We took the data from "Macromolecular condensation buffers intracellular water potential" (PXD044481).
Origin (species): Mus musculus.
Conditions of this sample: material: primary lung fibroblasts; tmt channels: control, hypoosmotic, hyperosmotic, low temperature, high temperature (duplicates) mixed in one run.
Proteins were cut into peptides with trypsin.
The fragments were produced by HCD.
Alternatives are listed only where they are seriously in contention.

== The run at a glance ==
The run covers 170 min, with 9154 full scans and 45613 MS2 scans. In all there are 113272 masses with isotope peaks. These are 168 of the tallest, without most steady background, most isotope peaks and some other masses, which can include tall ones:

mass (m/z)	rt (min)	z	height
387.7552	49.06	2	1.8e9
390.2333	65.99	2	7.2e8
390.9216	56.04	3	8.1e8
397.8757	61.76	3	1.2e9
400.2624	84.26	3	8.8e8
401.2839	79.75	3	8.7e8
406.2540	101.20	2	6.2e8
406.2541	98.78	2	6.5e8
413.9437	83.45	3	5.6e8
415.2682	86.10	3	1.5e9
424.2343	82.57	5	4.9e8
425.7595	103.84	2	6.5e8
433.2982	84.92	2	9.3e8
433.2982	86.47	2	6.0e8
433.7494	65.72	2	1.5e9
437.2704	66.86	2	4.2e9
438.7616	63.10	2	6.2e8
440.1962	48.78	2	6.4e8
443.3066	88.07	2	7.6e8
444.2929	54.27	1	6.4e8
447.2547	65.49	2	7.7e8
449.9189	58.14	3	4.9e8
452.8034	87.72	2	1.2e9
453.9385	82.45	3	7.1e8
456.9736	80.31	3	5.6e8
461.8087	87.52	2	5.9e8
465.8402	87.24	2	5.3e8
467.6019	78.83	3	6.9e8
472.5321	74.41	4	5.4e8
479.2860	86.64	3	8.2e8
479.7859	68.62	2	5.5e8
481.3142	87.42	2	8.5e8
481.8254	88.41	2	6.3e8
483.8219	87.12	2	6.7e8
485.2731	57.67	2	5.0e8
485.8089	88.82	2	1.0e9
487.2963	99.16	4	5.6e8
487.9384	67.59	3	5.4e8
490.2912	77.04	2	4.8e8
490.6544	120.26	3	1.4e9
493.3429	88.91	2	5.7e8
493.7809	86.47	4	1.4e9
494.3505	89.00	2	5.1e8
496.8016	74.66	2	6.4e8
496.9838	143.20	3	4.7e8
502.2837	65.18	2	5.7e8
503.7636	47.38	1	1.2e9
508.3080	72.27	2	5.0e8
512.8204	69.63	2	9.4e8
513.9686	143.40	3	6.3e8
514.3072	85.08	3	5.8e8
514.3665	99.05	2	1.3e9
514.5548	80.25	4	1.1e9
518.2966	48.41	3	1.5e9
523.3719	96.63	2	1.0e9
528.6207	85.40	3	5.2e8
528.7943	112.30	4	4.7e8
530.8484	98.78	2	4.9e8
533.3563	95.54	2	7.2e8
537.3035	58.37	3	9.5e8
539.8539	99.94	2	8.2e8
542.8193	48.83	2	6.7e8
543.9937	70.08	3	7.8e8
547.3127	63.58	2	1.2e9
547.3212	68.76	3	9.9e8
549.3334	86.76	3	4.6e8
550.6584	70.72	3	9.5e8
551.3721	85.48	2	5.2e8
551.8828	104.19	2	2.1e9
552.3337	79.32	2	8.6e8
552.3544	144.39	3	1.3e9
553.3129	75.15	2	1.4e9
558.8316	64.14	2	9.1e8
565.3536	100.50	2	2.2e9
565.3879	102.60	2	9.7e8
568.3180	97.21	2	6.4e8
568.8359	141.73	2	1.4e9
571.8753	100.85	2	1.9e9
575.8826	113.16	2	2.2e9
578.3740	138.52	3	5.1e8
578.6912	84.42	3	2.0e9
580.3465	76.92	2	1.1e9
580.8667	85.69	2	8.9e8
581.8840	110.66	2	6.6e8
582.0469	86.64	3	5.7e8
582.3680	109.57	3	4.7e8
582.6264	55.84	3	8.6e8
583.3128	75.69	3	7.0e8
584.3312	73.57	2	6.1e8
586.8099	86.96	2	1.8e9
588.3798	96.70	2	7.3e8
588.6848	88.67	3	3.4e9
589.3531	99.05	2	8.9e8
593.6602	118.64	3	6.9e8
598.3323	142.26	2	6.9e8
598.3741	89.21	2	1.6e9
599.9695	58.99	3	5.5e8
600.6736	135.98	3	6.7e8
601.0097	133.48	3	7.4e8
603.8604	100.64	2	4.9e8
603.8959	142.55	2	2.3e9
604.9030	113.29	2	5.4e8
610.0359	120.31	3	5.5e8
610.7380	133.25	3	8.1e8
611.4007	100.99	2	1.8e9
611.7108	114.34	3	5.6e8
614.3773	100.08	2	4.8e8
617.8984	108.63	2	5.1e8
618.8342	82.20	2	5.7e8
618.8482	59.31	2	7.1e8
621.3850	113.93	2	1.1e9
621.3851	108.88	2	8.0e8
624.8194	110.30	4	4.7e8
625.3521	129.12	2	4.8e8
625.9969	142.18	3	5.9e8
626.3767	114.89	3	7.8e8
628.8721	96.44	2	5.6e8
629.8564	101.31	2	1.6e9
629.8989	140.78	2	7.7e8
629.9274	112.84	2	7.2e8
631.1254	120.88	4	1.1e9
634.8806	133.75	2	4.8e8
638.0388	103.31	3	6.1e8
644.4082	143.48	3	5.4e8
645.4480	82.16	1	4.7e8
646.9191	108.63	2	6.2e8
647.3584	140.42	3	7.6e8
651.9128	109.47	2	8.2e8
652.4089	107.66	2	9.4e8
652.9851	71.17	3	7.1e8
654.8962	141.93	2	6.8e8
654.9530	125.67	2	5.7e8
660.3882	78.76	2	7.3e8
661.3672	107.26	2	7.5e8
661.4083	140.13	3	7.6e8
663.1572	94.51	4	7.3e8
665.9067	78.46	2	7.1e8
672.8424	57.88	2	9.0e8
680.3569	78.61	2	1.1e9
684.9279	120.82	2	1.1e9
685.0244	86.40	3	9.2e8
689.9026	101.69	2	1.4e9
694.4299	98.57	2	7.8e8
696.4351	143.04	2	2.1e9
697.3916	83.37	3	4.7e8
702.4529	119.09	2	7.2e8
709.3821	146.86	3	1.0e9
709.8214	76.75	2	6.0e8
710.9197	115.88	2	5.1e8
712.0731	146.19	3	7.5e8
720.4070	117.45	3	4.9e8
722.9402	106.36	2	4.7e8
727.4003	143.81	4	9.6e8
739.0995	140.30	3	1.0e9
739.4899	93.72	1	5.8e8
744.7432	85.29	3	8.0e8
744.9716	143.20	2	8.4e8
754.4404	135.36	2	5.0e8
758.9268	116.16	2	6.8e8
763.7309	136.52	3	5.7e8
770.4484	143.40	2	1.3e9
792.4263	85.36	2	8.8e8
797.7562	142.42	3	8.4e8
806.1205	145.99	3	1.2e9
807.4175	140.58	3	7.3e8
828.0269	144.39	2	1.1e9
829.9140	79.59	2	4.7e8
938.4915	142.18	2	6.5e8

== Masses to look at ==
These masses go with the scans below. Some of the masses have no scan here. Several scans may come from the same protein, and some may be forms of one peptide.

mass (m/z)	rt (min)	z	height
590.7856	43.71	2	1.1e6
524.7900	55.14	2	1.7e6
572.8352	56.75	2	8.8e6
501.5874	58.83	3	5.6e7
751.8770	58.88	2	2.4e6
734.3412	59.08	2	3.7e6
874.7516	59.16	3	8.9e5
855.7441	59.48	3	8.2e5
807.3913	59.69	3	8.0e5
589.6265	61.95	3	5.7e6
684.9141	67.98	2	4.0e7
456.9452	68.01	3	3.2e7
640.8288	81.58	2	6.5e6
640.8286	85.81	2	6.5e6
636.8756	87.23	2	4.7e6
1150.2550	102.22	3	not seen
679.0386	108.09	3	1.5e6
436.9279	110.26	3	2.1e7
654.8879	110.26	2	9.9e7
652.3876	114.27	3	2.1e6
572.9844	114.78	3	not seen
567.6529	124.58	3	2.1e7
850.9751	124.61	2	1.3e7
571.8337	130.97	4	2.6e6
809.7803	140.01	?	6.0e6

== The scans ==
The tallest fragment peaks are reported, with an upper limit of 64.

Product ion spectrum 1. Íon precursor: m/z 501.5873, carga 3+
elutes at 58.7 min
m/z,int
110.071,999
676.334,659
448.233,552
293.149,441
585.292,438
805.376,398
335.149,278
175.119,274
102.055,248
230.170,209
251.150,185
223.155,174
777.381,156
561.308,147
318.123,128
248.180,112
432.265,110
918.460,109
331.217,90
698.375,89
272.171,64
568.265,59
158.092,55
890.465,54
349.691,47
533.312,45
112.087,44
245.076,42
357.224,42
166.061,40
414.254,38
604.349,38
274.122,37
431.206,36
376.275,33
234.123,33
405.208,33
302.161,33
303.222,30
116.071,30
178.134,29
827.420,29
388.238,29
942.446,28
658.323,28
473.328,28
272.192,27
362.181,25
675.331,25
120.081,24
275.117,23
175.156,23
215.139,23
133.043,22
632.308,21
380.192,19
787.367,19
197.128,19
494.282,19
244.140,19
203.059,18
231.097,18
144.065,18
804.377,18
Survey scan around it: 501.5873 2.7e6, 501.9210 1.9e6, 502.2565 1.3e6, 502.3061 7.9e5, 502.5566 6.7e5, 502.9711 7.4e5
Sequences that fit:
1) [TMT6plex]-TTEDELHIC[Carbamidomethyl]R: 0.99
Annotation: 102.055 -> immonium E, 110.071 -> immonium H, 112.087 -> immonium R-NH3, 133.043 -> immonium C(cam), 158.092 -> y1-NH3, 175.119 -> y1, 223.155 -> int LH-CO, 230.170 -> cleaved tag, 231.097 -> int TE, 245.076 -> int ED, 251.150 -> int LH, 274.122 -> int IC[Carbamidomethyl], 293.149 -> y4^2, 303.222 -> a1, 318.123 -> y2-NH3, 331.217 -> b1, 335.149 -> y2, 349.691 -> y5^2, 362.181 -> int ELH-H2O, 380.192 -> int ELH, 405.208 -> y6-H2O^2, 414.254 -> b2-H2O, 431.206 -> y3-NH3, 432.265 -> b2, 448.233 -> y3, 533.312 -> a3, 561.308 -> b3, 568.265 -> y4-NH3, 585.292 -> y4, 658.323 -> b4-H2O, 676.334 -> b4, 698.375 -> y5, 777.381 -> a5, 787.367 -> b5-H2O, 805.376 -> b5, 827.420 -> y6, 890.465 -> a6, 918.460 -> b6, 942.446 -> y7

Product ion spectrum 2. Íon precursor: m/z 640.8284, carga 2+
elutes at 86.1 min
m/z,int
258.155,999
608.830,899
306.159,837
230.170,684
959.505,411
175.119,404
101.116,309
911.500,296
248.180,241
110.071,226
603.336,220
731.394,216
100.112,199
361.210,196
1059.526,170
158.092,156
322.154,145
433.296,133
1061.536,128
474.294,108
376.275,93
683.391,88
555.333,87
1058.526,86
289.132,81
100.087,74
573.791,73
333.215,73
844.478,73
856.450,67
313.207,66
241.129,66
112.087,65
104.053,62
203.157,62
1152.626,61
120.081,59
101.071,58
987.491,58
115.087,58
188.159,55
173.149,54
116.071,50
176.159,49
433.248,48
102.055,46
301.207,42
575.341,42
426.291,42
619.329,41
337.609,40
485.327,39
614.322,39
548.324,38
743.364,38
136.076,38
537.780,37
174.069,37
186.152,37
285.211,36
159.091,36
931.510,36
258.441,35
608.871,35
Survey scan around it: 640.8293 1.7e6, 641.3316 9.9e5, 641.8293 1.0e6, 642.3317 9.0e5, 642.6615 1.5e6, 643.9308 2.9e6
Sequences that fit:
1) [TMT6plex]-MLEQLDM[Oxidation]R: 0.99
Annotation: 101.071 -> immonium Q, 102.055 -> immonium E, 104.053 -> immonium M, 112.087 -> immonium R-NH3, 158.092 -> y1-NH3, 175.119 -> y1, 230.170 -> cleaved tag, 258.155 -> y2-CH4SO, 322.154 -> y2, 333.215 -> a1, 361.210 -> b1, 474.294 -> b2, 575.341 -> a3, 603.336 -> b3, 608.830 -> precursor-CH4SO^2, 614.322 -> y5-CH4SO, 731.394 -> b4, 743.364 -> y6-CH4SO, 844.478 -> b5, 856.450 -> y7-CH4SO, 931.510 -> a6, 959.505 -> b6

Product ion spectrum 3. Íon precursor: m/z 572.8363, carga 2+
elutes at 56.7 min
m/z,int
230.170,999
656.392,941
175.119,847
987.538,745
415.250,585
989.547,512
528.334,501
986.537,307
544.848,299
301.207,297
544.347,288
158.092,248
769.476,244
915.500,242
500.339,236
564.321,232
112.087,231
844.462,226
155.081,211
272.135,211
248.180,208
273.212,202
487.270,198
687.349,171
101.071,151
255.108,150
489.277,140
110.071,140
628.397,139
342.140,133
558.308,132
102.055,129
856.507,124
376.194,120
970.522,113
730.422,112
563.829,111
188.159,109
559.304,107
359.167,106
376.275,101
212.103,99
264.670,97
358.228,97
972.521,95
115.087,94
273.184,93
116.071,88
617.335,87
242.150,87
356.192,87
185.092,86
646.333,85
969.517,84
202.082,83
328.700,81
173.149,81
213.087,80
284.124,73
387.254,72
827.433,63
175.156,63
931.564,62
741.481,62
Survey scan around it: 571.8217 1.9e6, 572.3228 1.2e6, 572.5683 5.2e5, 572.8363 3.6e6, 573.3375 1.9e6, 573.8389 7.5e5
Sequences that fit:
1) [TMT6plex]-ANLQLSNR: 0.99
Annotation: 101.071 -> immonium Q, 112.087 -> immonium R-NH3, 158.092 -> y1-NH3, 175.119 -> y1, 202.082 -> int SN, 230.170 -> cleaved tag, 242.150 -> int LQ, 272.135 -> y2-NH3, 273.212 -> a1, 301.207 -> b1, 356.192 -> int NLQ, 359.167 -> y3-NH3, 376.194 -> y3, 387.254 -> a2, 415.250 -> b2, 489.277 -> y4, 500.339 -> a3, 528.334 -> b3, 563.829 -> precursor-H2O^2, 564.321 -> precursor-NH3^2, 617.335 -> y5, 628.397 -> a4, 656.392 -> b4, 730.422 -> y6, 741.481 -> a5, 769.476 -> b5, 827.433 -> y7-NH3, 844.462 -> y7, 856.507 -> b6

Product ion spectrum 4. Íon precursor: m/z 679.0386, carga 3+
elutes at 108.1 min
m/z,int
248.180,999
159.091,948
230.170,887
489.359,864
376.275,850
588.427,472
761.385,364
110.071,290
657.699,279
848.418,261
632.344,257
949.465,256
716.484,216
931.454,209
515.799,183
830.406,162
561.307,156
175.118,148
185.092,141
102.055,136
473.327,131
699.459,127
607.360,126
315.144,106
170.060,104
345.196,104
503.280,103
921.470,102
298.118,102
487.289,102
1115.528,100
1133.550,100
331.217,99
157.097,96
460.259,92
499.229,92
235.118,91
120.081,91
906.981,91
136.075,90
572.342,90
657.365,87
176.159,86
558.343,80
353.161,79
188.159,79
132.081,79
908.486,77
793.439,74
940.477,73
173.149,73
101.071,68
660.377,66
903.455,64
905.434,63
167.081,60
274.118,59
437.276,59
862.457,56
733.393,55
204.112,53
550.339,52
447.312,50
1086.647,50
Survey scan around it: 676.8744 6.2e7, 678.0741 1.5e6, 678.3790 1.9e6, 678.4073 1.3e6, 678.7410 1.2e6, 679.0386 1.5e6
Sequences that fit:
1) [TMT6plex]-TETAESTPSWQVLK[TMT6plex]: 0.99
Annotation: 101.071 -> immonium Q, 102.055 -> immonium E, 157.097 -> int PS-CO, 159.091 -> immonium W, 167.081 -> int PS-H2O, 185.092 -> int PS, 230.170 -> cleaved tag, 274.118 -> int SW, 315.144 -> int WQ, 331.217 -> b1, 376.275 -> y1, 460.259 -> b2, 489.359 -> y2, 499.229 -> int PSWQ, 561.307 -> b3, 588.427 -> y3, 632.344 -> b4, 699.459 -> y4-NH3, 716.484 -> y4, 733.393 -> a5, 761.385 -> b5, 830.406 -> b6-H2O, 848.418 -> b6, 921.470 -> a7, 931.454 -> b7-H2O, 949.465 -> b7, 1086.647 -> y7, 1115.528 -> b9-H2O, 1133.550 -> b9

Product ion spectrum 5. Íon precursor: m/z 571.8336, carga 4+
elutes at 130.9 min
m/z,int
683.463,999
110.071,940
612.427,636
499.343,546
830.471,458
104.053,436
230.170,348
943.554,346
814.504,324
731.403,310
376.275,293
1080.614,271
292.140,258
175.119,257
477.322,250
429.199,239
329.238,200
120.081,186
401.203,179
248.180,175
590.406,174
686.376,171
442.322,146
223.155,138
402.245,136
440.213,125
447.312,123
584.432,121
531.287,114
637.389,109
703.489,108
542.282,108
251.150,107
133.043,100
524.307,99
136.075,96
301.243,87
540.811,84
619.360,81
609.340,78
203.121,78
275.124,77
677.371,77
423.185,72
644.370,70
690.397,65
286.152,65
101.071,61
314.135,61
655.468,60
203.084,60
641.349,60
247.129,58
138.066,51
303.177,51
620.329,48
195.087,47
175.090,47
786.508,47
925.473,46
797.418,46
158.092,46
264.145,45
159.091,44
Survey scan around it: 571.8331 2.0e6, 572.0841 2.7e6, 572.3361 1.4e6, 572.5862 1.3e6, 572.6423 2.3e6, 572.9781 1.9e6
Sequences that fit:
1) [TMT6plex]-VLGLAMVPGHHIVSIEVQR: 0.99
Annotation: 101.071 -> immonium Q, 104.053 -> immonium M, 110.071 -> immonium H, 158.092 -> y1-NH3, 175.090 -> int AM-CO, 175.119 -> y1, 195.087 -> int GH, 203.084 -> int AM, 223.155 -> int HI-CO, 230.170 -> cleaved tag, 247.129 -> int HH-CO, 251.150 -> int HI, 275.124 -> int HH, 286.152 -> y2-NH3, 292.140 -> int PGH, 301.243 -> a1, 303.177 -> y2, 329.238 -> b1, 402.245 -> y3, 429.199 -> int PGHH, 442.322 -> b2, 499.343 -> b3, 531.287 -> y4, 540.811 -> y9^2, 542.282 -> int PGHHI, 584.432 -> a4, 609.340 -> y10^2, 612.427 -> b4, 641.349 -> int PGHHIV, 644.370 -> y5, 655.468 -> a5, 677.371 -> y12-H2O^2, 683.463 -> b5, 686.376 -> y12^2, 731.403 -> y6, 786.508 -> a6, 814.504 -> b6, 830.471 -> y7, 943.554 -> y8, 1080.614 -> y9

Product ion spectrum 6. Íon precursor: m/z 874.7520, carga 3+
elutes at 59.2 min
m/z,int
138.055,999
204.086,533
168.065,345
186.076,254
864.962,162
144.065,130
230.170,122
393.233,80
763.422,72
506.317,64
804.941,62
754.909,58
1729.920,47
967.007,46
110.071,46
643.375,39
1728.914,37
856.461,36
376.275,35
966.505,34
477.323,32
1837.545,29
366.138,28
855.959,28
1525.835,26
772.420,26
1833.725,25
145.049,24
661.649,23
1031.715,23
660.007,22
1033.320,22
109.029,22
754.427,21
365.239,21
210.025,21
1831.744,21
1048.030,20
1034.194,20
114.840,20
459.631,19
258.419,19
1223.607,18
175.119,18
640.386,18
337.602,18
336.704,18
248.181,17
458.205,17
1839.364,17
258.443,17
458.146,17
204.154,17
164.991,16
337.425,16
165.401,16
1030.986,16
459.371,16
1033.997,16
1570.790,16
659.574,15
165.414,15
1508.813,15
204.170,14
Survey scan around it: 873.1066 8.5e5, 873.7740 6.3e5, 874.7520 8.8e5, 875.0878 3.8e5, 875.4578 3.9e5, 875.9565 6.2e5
Sequences that fit:
1) [TMT6plex]-YIHEN[Glycan:HexNAc3Hex3]YTK[TMT6plex] at M+1: 0.90
Annotation: 110.071 -> immonium H, 138.055 -> HexNAc fragment oxonium, 144.065 -> HexNAc fragment oxonium, 168.065 -> HexNAc-2H2O oxonium, 186.076 -> HexNAc-H2O oxonium, 204.086 -> HexNAc oxonium, 230.170 -> cleaved tag, 365.239 -> a1, 366.138 -> HexHexNAc oxonium, 376.275 -> y1, 393.233 -> b1, 477.323 -> y2, 506.317 -> b2, 640.386 -> y3, 643.375 -> b3, 754.427 -> y4, 763.422 -> Y0^2, 772.420 -> b4, 864.962 -> Y1^2, 966.505 -> Y2^2, 967.007 -> Y2^2 M+1, 1525.835 -> Y0, 1728.914 -> Y1, 1729.920 -> Y1 M+1

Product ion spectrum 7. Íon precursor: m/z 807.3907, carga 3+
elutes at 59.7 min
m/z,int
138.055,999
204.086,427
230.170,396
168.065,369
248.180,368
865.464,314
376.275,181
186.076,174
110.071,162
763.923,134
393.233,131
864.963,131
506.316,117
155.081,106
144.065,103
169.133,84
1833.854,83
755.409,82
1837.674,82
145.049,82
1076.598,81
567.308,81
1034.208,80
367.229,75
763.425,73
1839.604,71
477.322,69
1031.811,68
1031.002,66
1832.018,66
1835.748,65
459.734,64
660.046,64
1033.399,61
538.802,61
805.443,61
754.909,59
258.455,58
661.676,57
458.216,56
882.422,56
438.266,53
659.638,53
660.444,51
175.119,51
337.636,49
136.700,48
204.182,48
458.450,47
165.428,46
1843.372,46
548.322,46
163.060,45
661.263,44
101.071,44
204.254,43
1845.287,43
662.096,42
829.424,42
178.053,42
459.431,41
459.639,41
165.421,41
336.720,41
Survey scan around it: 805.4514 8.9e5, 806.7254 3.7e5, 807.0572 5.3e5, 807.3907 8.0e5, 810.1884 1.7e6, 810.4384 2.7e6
Sequences that fit:
1) [TMT6plex]-YIHEN[Glycan:HexNAc2Hex3]YTK[TMT6plex] at M+2: 0.90
Annotation: 110.071 -> immonium H, 138.055 -> HexNAc fragment oxonium, 144.065 -> HexNAc fragment oxonium, 168.065 -> HexNAc-2H2O oxonium, 186.076 -> HexNAc-H2O oxonium, 204.086 -> HexNAc oxonium, 230.170 -> cleaved tag, 376.275 -> y1, 393.233 -> b1, 477.322 -> y2, 506.316 -> b2, 567.308 -> y7^2, 763.425 -> Y0^2, 763.923 -> Y0^2 M+1, 864.963 -> Y1^2, 865.464 -> y5-H2O

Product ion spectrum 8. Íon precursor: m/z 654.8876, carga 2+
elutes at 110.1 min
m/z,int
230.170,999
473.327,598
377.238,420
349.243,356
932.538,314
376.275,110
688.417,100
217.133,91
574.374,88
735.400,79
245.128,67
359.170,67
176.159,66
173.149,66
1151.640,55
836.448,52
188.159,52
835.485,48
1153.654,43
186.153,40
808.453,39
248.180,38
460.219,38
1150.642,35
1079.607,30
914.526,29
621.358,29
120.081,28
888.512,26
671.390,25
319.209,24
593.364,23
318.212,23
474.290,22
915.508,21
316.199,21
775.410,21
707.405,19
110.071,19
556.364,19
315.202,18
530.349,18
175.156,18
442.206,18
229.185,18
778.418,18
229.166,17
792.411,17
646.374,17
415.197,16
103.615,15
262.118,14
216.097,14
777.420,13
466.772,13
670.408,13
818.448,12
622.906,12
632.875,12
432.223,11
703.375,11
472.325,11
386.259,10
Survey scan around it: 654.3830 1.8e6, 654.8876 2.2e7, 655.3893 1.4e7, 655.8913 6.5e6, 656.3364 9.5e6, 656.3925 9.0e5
Sequences that fit:
1) [TMT6plex]-FPFNTPK[TMT6plex]: 0.99
Annotation: 120.081 -> immonium F, 216.097 -> int NT, 217.133 -> int PF-CO, 230.170 -> cleaved tag, 245.128 -> int PF, 262.118 -> int FN, 349.243 -> a1, 359.170 -> int PFN, 376.275 -> y1, 377.238 -> b1, 460.219 -> int PFNT, 466.772 -> y6^2, 473.327 -> y2, 474.290 -> b2, 556.364 -> y3-H2O, 574.374 -> y3, 593.364 -> a3, 621.358 -> b3, 646.374 -> precursor-NH3^2, 670.408 -> y4-H2O, 671.390 -> y4-NH3, 688.417 -> y4, 707.405 -> a4, 735.400 -> b4, 808.453 -> a5, 835.485 -> y5, 836.448 -> b5, 914.526 -> y6-H2O, 932.538 -> y6

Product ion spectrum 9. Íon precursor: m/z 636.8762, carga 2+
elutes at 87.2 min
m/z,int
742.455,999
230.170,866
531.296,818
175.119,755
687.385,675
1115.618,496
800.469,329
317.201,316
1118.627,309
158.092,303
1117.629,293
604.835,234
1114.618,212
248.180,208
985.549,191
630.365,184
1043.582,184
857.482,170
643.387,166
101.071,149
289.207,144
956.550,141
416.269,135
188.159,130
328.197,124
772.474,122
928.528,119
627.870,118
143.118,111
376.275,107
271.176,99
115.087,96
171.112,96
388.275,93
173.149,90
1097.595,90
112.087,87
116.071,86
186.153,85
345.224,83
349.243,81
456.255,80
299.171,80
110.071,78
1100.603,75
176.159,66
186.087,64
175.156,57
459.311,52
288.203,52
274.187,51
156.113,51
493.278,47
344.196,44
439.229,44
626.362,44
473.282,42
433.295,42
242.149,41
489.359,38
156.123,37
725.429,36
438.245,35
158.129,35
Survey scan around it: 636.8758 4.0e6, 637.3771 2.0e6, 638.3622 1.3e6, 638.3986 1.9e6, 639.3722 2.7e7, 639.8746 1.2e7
Sequences that fit:
1) [TMT6plex]-SVDVGLQGLR: 0.99
Annotation: 101.071 -> immonium Q, 112.087 -> immonium R-NH3, 143.118 -> int GL-CO, 158.092 -> y1-NH3, 171.112 -> int GL, 175.119 -> y1, 186.087 -> int QG, 230.170 -> cleaved tag, 242.149 -> int LQ, 271.176 -> y2-NH3, 288.203 -> y2, 289.207 -> a1, 299.171 -> int GLQ, 317.201 -> b1, 328.197 -> y3-NH3, 345.224 -> y3, 388.275 -> a2, 416.269 -> b2, 456.255 -> y4-NH3, 473.282 -> y4, 531.296 -> b3, 626.362 -> y6-NH3, 627.870 -> precursor-H2O^2, 630.365 -> b4, 643.387 -> y6, 687.385 -> b5, 725.429 -> y7-NH3, 742.455 -> y7, 772.474 -> a6, 800.469 -> b6, 857.482 -> y8, 928.528 -> b7, 956.550 -> y9, 985.549 -> b8

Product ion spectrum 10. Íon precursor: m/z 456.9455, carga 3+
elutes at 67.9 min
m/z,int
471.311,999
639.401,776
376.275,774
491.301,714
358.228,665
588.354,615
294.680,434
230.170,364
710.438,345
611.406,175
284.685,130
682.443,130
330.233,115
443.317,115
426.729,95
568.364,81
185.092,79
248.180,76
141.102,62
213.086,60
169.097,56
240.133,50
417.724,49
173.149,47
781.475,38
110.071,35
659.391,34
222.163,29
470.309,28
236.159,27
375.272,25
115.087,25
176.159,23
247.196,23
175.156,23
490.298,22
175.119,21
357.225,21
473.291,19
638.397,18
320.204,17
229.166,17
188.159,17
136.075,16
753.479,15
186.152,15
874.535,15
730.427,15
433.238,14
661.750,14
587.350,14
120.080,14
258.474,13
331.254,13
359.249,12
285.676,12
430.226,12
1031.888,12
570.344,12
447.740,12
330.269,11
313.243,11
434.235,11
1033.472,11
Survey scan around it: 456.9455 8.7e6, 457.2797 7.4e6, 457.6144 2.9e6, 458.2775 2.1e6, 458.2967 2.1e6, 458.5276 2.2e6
Sequences that fit:
1) [TMT6plex]-QLPAAAPDK[TMT6plex]: 0.99
Annotation: 141.102 -> int PA-CO, 169.097 -> int PA, 185.092 -> int PD-CO, 213.086 -> int PD, 230.170 -> cleaved tag, 240.133 -> int PAA, 285.676 -> y3-H2O^2, 294.680 -> y3^2, 330.233 -> a1, 358.228 -> b1, 359.249 -> y1-NH3, 376.275 -> y1, 443.317 -> a2, 471.311 -> b2, 473.291 -> y2-H2O, 491.301 -> y2, 568.364 -> b3, 570.344 -> y3-H2O, 588.354 -> y3, 611.406 -> a4, 639.401 -> b4, 659.391 -> y4, 682.443 -> a5, 710.438 -> b5, 730.427 -> y5, 753.479 -> a6, 781.475 -> b6

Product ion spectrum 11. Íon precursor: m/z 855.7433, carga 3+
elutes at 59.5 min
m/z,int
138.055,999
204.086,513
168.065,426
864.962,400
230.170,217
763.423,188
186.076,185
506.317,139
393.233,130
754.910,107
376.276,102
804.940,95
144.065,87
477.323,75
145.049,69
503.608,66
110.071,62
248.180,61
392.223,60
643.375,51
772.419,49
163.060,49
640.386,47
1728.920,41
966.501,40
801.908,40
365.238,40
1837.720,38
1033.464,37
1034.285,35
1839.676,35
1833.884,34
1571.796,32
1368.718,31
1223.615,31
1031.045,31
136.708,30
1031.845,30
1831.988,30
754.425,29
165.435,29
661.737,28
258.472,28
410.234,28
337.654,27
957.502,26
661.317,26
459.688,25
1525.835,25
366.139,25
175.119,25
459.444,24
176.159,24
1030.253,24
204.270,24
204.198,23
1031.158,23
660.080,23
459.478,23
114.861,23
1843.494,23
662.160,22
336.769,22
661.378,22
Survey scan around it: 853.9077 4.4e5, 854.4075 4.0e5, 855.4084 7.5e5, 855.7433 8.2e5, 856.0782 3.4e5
Sequences that fit:
1) [TMT6plex]-YIHENYTK[TMT6plex] with an N-glycan of about 1038 Da, composition not settled, taking the precursor as the M+1 isotope peak: 0.90
Annotation: 110.071 -> immonium H, 138.055 -> HexNAc fragment oxonium, 144.065 -> HexNAc fragment oxonium, 168.065 -> HexNAc-2H2O oxonium, 186.076 -> HexNAc-H2O oxonium, 204.086 -> HexNAc oxonium, 230.170 -> cleaved tag, 365.238 -> a1, 366.139 -> HexHexNAc oxonium, 376.276 -> y1, 393.233 -> b1, 477.323 -> y2, 506.317 -> b2, 640.386 -> y3, 643.375 -> b3, 754.425 -> y4, 763.423 -> Y0^2, 772.419 -> b4, 864.962 -> Y1^2, 966.501 -> Y2^2, 1525.835 -> Y0, 1728.920 -> Y1

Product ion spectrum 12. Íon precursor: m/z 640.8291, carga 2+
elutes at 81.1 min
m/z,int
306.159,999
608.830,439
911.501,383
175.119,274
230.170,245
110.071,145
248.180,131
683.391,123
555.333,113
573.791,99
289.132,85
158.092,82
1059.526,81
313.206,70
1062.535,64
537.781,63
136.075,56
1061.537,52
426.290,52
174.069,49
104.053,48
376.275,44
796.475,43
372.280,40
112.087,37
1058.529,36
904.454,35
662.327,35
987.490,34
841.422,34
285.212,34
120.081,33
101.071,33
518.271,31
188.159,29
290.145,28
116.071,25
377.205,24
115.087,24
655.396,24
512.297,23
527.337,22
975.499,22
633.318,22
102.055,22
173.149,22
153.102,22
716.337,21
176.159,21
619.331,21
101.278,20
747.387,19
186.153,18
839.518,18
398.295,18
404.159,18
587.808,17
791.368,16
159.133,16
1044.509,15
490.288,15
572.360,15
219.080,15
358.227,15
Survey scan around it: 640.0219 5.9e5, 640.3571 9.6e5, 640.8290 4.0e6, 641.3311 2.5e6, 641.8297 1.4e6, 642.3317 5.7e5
Sequences that fit:
1) [TMT6plex]-M[Oxidation]LEQLDMR: 0.99
Annotation: 101.071 -> immonium Q, 102.055 -> immonium E, 104.053 -> immonium M, 112.087 -> immonium R-NH3, 158.092 -> y1-NH3, 175.119 -> y1, 230.170 -> cleaved tag, 289.132 -> y2-NH3, 306.159 -> y2, 377.205 -> b1, 404.159 -> y3-NH3, 426.290 -> b2-CH4SO, 490.288 -> b2, 555.333 -> b3-CH4SO, 608.830 -> precursor-CH4SO^2, 619.331 -> b3, 662.327 -> y5, 683.391 -> b4-CH4SO, 747.387 -> b4, 791.368 -> y6, 796.475 -> b5-CH4SO, 904.454 -> y7, 911.501 -> b6-CH4SO, 975.499 -> b6

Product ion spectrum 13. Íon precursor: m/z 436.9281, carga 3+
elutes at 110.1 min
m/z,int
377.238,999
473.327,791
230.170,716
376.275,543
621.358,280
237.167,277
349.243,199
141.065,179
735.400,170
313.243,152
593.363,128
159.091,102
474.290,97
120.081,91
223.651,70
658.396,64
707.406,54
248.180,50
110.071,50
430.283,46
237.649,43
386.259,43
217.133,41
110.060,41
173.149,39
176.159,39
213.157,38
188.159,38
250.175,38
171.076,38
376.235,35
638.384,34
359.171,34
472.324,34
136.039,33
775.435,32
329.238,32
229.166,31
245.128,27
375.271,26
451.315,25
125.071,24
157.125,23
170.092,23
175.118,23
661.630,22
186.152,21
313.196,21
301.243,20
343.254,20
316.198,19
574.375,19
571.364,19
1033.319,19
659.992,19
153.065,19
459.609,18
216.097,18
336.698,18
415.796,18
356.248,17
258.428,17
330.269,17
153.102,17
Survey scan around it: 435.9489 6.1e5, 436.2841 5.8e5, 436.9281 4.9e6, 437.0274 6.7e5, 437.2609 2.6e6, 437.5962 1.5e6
The same neutral mass as scan 8, at another charge and at about the same time. Shared peaks include scan 8's b1, b2, b3, b4, y1, y2 and y3.
Sequences that fit:
1) [TMT6plex]-FPFNTPK[TMT6plex]: 0.99
Annotation: 120.081 -> immonium F, 216.097 -> int NT, 217.133 -> int PF-CO, 230.170 -> cleaved tag, 237.167 -> y2^2, 245.128 -> int PF, 349.243 -> a1, 359.171 -> int PFN, 376.275 -> y1, 377.238 -> b1, 473.327 -> y2, 474.290 -> b2, 574.375 -> y3, 593.363 -> a3, 621.358 -> b3, 707.406 -> a4, 735.400 -> b4

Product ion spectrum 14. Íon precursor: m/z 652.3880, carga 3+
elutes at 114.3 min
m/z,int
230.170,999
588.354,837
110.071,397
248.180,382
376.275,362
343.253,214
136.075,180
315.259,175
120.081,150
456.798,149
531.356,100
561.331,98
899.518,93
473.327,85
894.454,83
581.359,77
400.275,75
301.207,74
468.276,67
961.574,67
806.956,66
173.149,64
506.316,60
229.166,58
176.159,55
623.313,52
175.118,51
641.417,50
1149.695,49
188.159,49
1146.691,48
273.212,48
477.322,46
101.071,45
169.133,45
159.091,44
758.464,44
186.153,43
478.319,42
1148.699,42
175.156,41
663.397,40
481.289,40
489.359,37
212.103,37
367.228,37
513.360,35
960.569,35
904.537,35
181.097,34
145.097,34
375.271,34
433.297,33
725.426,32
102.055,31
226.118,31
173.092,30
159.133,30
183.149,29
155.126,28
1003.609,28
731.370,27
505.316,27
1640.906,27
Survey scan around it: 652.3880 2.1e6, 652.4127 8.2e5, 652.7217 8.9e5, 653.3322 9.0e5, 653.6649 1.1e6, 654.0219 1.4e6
Sequences that fit:
1) [TMT6plex]-IYWSDLSQK[TMT6plex]K[TMT6plex]: 0.90
Annotation: 101.071 -> immonium Q, 136.075 -> immonium Y, 159.091 -> immonium W, 230.170 -> cleaved tag, 315.259 -> a1, 343.253 -> b1, 376.275 -> y1, 478.319 -> a2, 506.316 -> b2, 531.356 -> y5^2, 725.426 -> y8^2, 806.956 -> y9^2, 894.454 -> b5

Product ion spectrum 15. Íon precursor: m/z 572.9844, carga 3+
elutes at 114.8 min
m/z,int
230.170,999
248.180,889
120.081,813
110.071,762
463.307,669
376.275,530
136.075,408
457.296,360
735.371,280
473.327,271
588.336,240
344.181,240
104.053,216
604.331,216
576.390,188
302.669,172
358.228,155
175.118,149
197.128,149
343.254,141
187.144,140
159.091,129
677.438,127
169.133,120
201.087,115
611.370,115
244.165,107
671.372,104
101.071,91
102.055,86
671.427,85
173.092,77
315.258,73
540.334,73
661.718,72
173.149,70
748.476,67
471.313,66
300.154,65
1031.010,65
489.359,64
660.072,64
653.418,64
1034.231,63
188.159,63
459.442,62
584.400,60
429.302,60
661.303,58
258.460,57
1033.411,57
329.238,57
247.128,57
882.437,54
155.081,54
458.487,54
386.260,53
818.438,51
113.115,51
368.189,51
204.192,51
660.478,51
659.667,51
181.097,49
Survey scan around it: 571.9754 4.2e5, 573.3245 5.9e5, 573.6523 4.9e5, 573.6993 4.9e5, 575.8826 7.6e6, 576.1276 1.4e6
Sequences that fit:
1) [TMT6plex]-QVM[Oxidation]MFSATLSK[TMT6plex]: 0.85
2) [TMT6plex]-QVMM[Oxidation]FSATLSK[TMT6plex]: 0.10
Localization is not certain.
Annotation, taking the likeliest candidate: 101.071 -> immonium Q, 104.053 -> immonium M, 120.081 -> immonium F, 230.170 -> cleaved tag, 358.228 -> b1, 376.275 -> y1, 429.302 -> a2, 457.296 -> b2, 463.307 -> y2, 540.334 -> b3-CH4SO, 576.390 -> y3, 604.331 -> b3, 671.372 -> b4-CH4SO, 677.438 -> y4, 735.371 -> b4, 748.476 -> y5, 818.438 -> b5-CH4SO, 882.437 -> b5

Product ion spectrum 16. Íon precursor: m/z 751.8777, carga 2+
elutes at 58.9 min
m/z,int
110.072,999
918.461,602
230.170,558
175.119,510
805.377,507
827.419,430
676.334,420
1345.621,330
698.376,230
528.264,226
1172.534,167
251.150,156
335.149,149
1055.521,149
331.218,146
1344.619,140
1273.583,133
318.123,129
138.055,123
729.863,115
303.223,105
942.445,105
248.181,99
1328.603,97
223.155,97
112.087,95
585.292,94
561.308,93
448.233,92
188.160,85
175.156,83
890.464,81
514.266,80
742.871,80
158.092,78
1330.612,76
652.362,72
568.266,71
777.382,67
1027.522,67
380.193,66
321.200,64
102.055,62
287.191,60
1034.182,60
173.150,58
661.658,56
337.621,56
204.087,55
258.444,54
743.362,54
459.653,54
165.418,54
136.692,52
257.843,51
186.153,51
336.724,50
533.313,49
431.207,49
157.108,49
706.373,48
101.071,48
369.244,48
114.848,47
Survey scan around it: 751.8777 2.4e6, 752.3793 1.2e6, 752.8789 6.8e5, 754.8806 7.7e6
The same neutral mass as scan 1, in a different charge state and at about the same time. Recurring here: scan 1's b6, y1, y2, y3, y4, y5, y6 and y7.
Sequences that fit:
1) [TMT6plex]-TTEDELHIC[Carbamidomethyl]R: 0.99
Annotation: 102.055 -> immonium E, 110.072 -> immonium H, 112.087 -> immonium R-NH3, 157.108 -> y1-H2O, 158.092 -> y1-NH3, 175.119 -> y1, 223.155 -> int LH-CO, 230.170 -> cleaved tag, 251.150 -> int LH, 303.223 -> a1, 318.123 -> y2-NH3, 331.218 -> b1, 335.149 -> y2, 380.193 -> int ELH, 431.207 -> y3-NH3, 448.233 -> y3, 528.264 -> b7^2, 533.313 -> a3, 561.308 -> b3, 568.266 -> y4-NH3, 585.292 -> y4, 676.334 -> b4, 698.376 -> y5, 742.871 -> precursor-H2O^2, 743.362 -> precursor-NH3^2, 777.382 -> a5, 805.377 -> b5, 827.419 -> y6, 890.464 -> a6, 918.461 -> b6, 942.445 -> y7, 1027.522 -> a7, 1055.521 -> b7, 1172.534 -> y9

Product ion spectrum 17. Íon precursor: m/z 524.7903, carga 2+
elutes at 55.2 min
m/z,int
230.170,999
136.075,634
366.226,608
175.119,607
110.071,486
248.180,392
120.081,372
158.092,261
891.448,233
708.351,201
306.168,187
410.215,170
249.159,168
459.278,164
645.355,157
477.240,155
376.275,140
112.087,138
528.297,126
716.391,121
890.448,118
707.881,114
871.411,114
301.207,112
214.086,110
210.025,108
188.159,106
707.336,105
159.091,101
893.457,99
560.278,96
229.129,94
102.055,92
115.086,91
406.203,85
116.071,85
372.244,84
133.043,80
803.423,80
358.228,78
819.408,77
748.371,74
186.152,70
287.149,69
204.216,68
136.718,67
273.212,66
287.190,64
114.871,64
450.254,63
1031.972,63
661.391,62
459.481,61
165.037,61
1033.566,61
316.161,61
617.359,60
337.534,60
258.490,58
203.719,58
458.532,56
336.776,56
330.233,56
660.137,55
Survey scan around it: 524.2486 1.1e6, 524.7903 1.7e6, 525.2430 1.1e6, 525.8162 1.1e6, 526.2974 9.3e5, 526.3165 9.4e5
Sequences that fit:
1) [TMT6plex]-AASWASAR: 0.99
Annotation: 112.087 -> immonium R-NH3, 158.092 -> y1-NH3, 159.091 -> immonium W, 175.119 -> y1, 229.129 -> y2-NH3, 230.170 -> cleaved tag, 273.212 -> a1, 301.207 -> b1, 316.161 -> y3-NH3, 372.244 -> b2, 459.278 -> b3, 617.359 -> a4, 645.355 -> b4, 716.391 -> b5, 748.371 -> y7, 803.423 -> b6

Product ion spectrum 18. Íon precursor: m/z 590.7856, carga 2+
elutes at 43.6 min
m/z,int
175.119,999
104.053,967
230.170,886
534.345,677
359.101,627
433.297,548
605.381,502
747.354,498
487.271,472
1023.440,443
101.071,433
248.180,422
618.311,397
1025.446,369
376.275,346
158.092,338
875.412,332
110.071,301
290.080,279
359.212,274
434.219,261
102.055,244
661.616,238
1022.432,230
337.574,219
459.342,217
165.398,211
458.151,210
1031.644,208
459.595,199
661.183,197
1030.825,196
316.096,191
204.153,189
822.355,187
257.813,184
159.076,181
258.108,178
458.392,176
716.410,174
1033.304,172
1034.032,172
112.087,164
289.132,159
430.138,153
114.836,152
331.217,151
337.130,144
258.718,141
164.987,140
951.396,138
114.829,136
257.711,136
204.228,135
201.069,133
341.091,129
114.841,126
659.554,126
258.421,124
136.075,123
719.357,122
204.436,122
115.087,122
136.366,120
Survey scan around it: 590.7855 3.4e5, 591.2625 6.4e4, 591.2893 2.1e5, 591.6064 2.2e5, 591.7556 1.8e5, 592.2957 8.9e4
Sequences that fit:
1) [TMT6plex]-EQMEQMR: 0.99
Annotation: 101.071 -> immonium Q, 102.055 -> immonium E, 104.053 -> immonium M, 112.087 -> immonium R-NH3, 158.092 -> y1-NH3, 175.119 -> y1, 230.170 -> cleaved tag, 289.132 -> y2-NH3, 331.217 -> a1, 359.212 -> b1, 434.219 -> y3, 487.271 -> b2, 618.311 -> b3, 719.357 -> a4, 747.354 -> b4, 822.355 -> y6, 875.412 -> b5

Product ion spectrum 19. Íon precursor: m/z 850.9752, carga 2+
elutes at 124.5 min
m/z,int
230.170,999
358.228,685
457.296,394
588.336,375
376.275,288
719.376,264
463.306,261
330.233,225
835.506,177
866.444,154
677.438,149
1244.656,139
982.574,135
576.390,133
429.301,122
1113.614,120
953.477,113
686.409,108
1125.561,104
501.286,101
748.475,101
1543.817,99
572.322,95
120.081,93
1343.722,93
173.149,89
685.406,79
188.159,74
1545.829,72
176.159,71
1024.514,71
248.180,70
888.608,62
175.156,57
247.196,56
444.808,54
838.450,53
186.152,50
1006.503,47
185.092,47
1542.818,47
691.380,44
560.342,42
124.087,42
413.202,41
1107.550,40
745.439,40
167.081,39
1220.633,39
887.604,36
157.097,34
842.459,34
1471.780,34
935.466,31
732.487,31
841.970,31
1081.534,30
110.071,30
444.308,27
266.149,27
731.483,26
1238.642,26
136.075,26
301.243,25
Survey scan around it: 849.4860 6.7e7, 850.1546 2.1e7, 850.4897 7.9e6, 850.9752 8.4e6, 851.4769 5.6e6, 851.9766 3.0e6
Compared with scan 15, this peptide measures about 16.00 Da lighter. Recurring here: that scan's b1, b2, y1, y2, y3, y4 and y5. Moved by the same mass: scan 15's b3 to 588.336, b4 to 719.376, b5 to 866.444.
Sequences that fit:
1) [TMT6plex]-QVMMFSATLSK[TMT6plex]: 0.99
Annotation: 120.081 -> immonium F, 230.170 -> cleaved tag, 330.233 -> a1, 358.228 -> b1, 376.275 -> y1, 429.301 -> a2, 457.296 -> b2, 463.306 -> y2, 560.342 -> a3, 576.390 -> y3, 588.336 -> b3, 677.438 -> y4, 691.380 -> a4, 719.376 -> b4, 748.475 -> y5, 835.506 -> y6, 838.450 -> a5, 841.970 -> precursor-H2O^2, 842.459 -> precursor-NH3^2, 866.444 -> b5, 935.466 -> b6-H2O, 953.477 -> b6, 982.574 -> y7, 1006.503 -> b7-H2O, 1024.514 -> b7, 1107.550 -> b8-H2O, 1113.614 -> y8, 1125.561 -> b8, 1220.633 -> b9-H2O, 1238.642 -> b9, 1244.656 -> y9, 1343.722 -> y10

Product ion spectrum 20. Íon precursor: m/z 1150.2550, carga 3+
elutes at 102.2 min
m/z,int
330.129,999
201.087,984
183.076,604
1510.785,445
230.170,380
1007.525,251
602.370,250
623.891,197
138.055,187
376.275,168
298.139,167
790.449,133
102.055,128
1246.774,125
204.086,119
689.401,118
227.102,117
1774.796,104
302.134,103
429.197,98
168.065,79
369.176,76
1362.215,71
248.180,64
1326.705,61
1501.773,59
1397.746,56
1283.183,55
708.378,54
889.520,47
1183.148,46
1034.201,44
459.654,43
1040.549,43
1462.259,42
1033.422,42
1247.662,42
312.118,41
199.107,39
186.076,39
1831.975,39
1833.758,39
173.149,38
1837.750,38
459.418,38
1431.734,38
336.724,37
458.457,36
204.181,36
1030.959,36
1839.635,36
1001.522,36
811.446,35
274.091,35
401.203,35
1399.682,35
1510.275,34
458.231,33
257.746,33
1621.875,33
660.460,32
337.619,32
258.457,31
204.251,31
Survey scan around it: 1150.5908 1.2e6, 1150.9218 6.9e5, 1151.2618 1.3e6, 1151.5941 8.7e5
Sequences that fit:
1) [Acetyl]-SAEVPEAASAEEQK[TMT6plex]EMEDK[TMT6plex]VTSPEK[TMT6plex]: 0.99
Annotation: 102.055 -> a1, 183.076 -> b2-H2O, 199.107 -> int PE-CO, 201.087 -> b2, 227.102 -> int PE, 230.170 -> cleaved tag, 298.139 -> int PEA, 302.134 -> a3, 312.118 -> b3-H2O, 330.129 -> b3, 369.176 -> int PEAA, 376.275 -> y1, 401.203 -> a4, 429.197 -> b4, 602.370 -> y3, 623.891 -> y7^2, 689.401 -> y4, 790.449 -> y5, 811.446 -> y10^2, 889.520 -> y6, 1040.549 -> y22^3, 1183.148 -> y14^2, 1246.774 -> y7, 1247.662 -> y15^2, 1283.183 -> y16^2, 1326.705 -> y17^2, 1362.215 -> y18^2, 1397.746 -> y19^2, 1462.259 -> y20^2, 1501.773 -> y21-H2O^2, 1510.785 -> y21^2, 1621.875 -> y10

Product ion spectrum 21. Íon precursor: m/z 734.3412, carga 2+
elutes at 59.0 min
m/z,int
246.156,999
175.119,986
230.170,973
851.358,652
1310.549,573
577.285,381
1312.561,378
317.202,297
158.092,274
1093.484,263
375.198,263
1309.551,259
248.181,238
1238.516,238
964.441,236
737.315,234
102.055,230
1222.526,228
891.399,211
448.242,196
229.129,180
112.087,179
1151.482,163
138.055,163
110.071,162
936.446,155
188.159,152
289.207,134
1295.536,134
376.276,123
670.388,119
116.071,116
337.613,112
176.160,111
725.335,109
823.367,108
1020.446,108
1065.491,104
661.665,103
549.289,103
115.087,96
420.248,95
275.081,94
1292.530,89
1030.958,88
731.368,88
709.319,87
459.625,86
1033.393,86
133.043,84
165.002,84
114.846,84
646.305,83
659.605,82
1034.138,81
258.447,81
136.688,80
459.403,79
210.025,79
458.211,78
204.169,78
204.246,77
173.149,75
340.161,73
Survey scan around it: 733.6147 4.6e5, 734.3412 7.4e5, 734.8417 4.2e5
Sequences that fit:
1) [TMT6plex]-SMEC[Carbamidomethyl]NLEEAR: 0.99
Annotation: 102.055 -> immonium E, 112.087 -> immonium R-NH3, 133.043 -> immonium C(cam), 158.092 -> y1-NH3, 175.119 -> y1, 229.129 -> y2-NH3, 230.170 -> cleaved tag, 246.156 -> y2, 275.081 -> int C[Carbamidomethyl]N, 289.207 -> a1, 317.202 -> b1, 375.198 -> y3, 420.248 -> a2, 448.242 -> b2, 549.289 -> a3, 577.285 -> b3, 709.319 -> a4, 725.335 -> precursor-H2O^2, 731.368 -> y6, 737.315 -> b4, 823.367 -> a5, 851.358 -> b5, 891.399 -> y7, 936.446 -> a6, 964.441 -> b6, 1020.446 -> y8, 1065.491 -> a7, 1093.484 -> b7, 1151.482 -> y9, 1222.526 -> b8

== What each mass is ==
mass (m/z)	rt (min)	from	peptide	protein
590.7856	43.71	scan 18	[TMT6plex]-EQMEQMR	Cgnl1
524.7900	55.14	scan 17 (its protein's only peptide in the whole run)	[TMT6plex]-AASWASAR	Plpp7 (rests on one peptide)
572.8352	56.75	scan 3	[TMT6plex]-ANLQLSNR	Cgnl1
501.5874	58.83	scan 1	[TMT6plex]-TTEDELHIC[Carbamidomethyl]R	Ldlr
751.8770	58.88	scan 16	[TMT6plex]-TTEDELHIC[Carbamidomethyl]R	Ldlr
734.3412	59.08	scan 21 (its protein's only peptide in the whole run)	[TMT6plex]-SMEC[Carbamidomethyl]NLEEAR	Homer3 (rests on one peptide)
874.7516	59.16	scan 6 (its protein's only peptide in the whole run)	[TMT6plex]-YIHEN[Glycan:HexNAc3Hex3]YTK[TMT6plex] at M+1	Plod1 (rests on one peptide)
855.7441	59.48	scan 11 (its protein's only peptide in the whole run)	[TMT6plex]-YIHENYTK[TMT6plex] with an N-glycan of about 1038 Da, composition not settled, taking the precursor as the M+1 isotope peak	Plod1 (rests on one peptide)
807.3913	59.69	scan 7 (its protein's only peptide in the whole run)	[TMT6plex]-YIHEN[Glycan:HexNAc2Hex3]YTK[TMT6plex] at M+2	Plod1 (rests on one peptide)
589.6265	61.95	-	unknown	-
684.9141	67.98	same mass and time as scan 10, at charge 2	[TMT6plex]-QLPAAAPDK[TMT6plex]	Arpp19
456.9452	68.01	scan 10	[TMT6plex]-QLPAAAPDK[TMT6plex]	Arpp19
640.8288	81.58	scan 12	[TMT6plex]-M[Oxidation]LEQLDMR	Ddx39b (or a close relative)
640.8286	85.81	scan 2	[TMT6plex]-MLEQLDM[Oxidation]R	Ddx39b (or a close relative)
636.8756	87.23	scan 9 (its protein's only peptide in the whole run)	[TMT6plex]-SVDVGLQGLR	Sestd1 (rests on one peptide)
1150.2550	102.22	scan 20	[Acetyl]-SAEVPEAASAEEQK[TMT6plex]EMEDK[TMT6plex]VTSPEK[TMT6plex]	Arpp19
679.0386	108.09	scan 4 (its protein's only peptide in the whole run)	[TMT6plex]-TETAESTPSWQVLK[TMT6plex]	Slc35b2 (rests on one peptide)
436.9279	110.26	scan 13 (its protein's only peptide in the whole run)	[TMT6plex]-FPFNTPK[TMT6plex]	Asns (rests on one peptide)
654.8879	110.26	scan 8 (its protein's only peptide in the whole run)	[TMT6plex]-FPFNTPK[TMT6plex]	Asns (rests on one peptide)
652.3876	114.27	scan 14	[TMT6plex]-IYWSDLSQK[TMT6plex]K[TMT6plex]	Ldlr
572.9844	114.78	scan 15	[TMT6plex]-QVM[Oxidation]MFSATLSK[TMT6plex] (site uncertain)	Ddx39b
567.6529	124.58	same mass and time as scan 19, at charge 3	[TMT6plex]-QVMMFSATLSK[TMT6plex]	Ddx39b
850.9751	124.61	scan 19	[TMT6plex]-QVMMFSATLSK[TMT6plex]	Ddx39b
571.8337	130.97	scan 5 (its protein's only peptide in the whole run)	[TMT6plex]-VLGLAMVPGHHIVSIEVQR	Naa38 (rests on one peptide)
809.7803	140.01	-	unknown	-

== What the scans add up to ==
- Scans 1, 14 and 16: 2 peptides of Low-density lipoprotein receptor (Ldlr, P35951). These scans cover residues 442-451 and 833-842 of its 862 residues.
- Scans 2, 12, 15 and 19: 2 peptides of Spliceosome RNA helicase Ddx39b (Ddx39b, Q9Z1N5). These scans cover residues 201-208 and 223-233 of its 428 residues. 1 of the peptides could also come from a close relative.
- Scans 3 and 18: 2 peptides of Cingulin-like protein 1 (Cgnl1, Q6AW69). These scans cover residues 1092-1098 and 1166-1173 of its 1297 residues.
- Scans 10 and 20: 2 peptides of cAMP-regulated phosphoprotein 19 (Arpp19, P56212). These scans cover residues 2-26 and 76-84 of its 112 residues.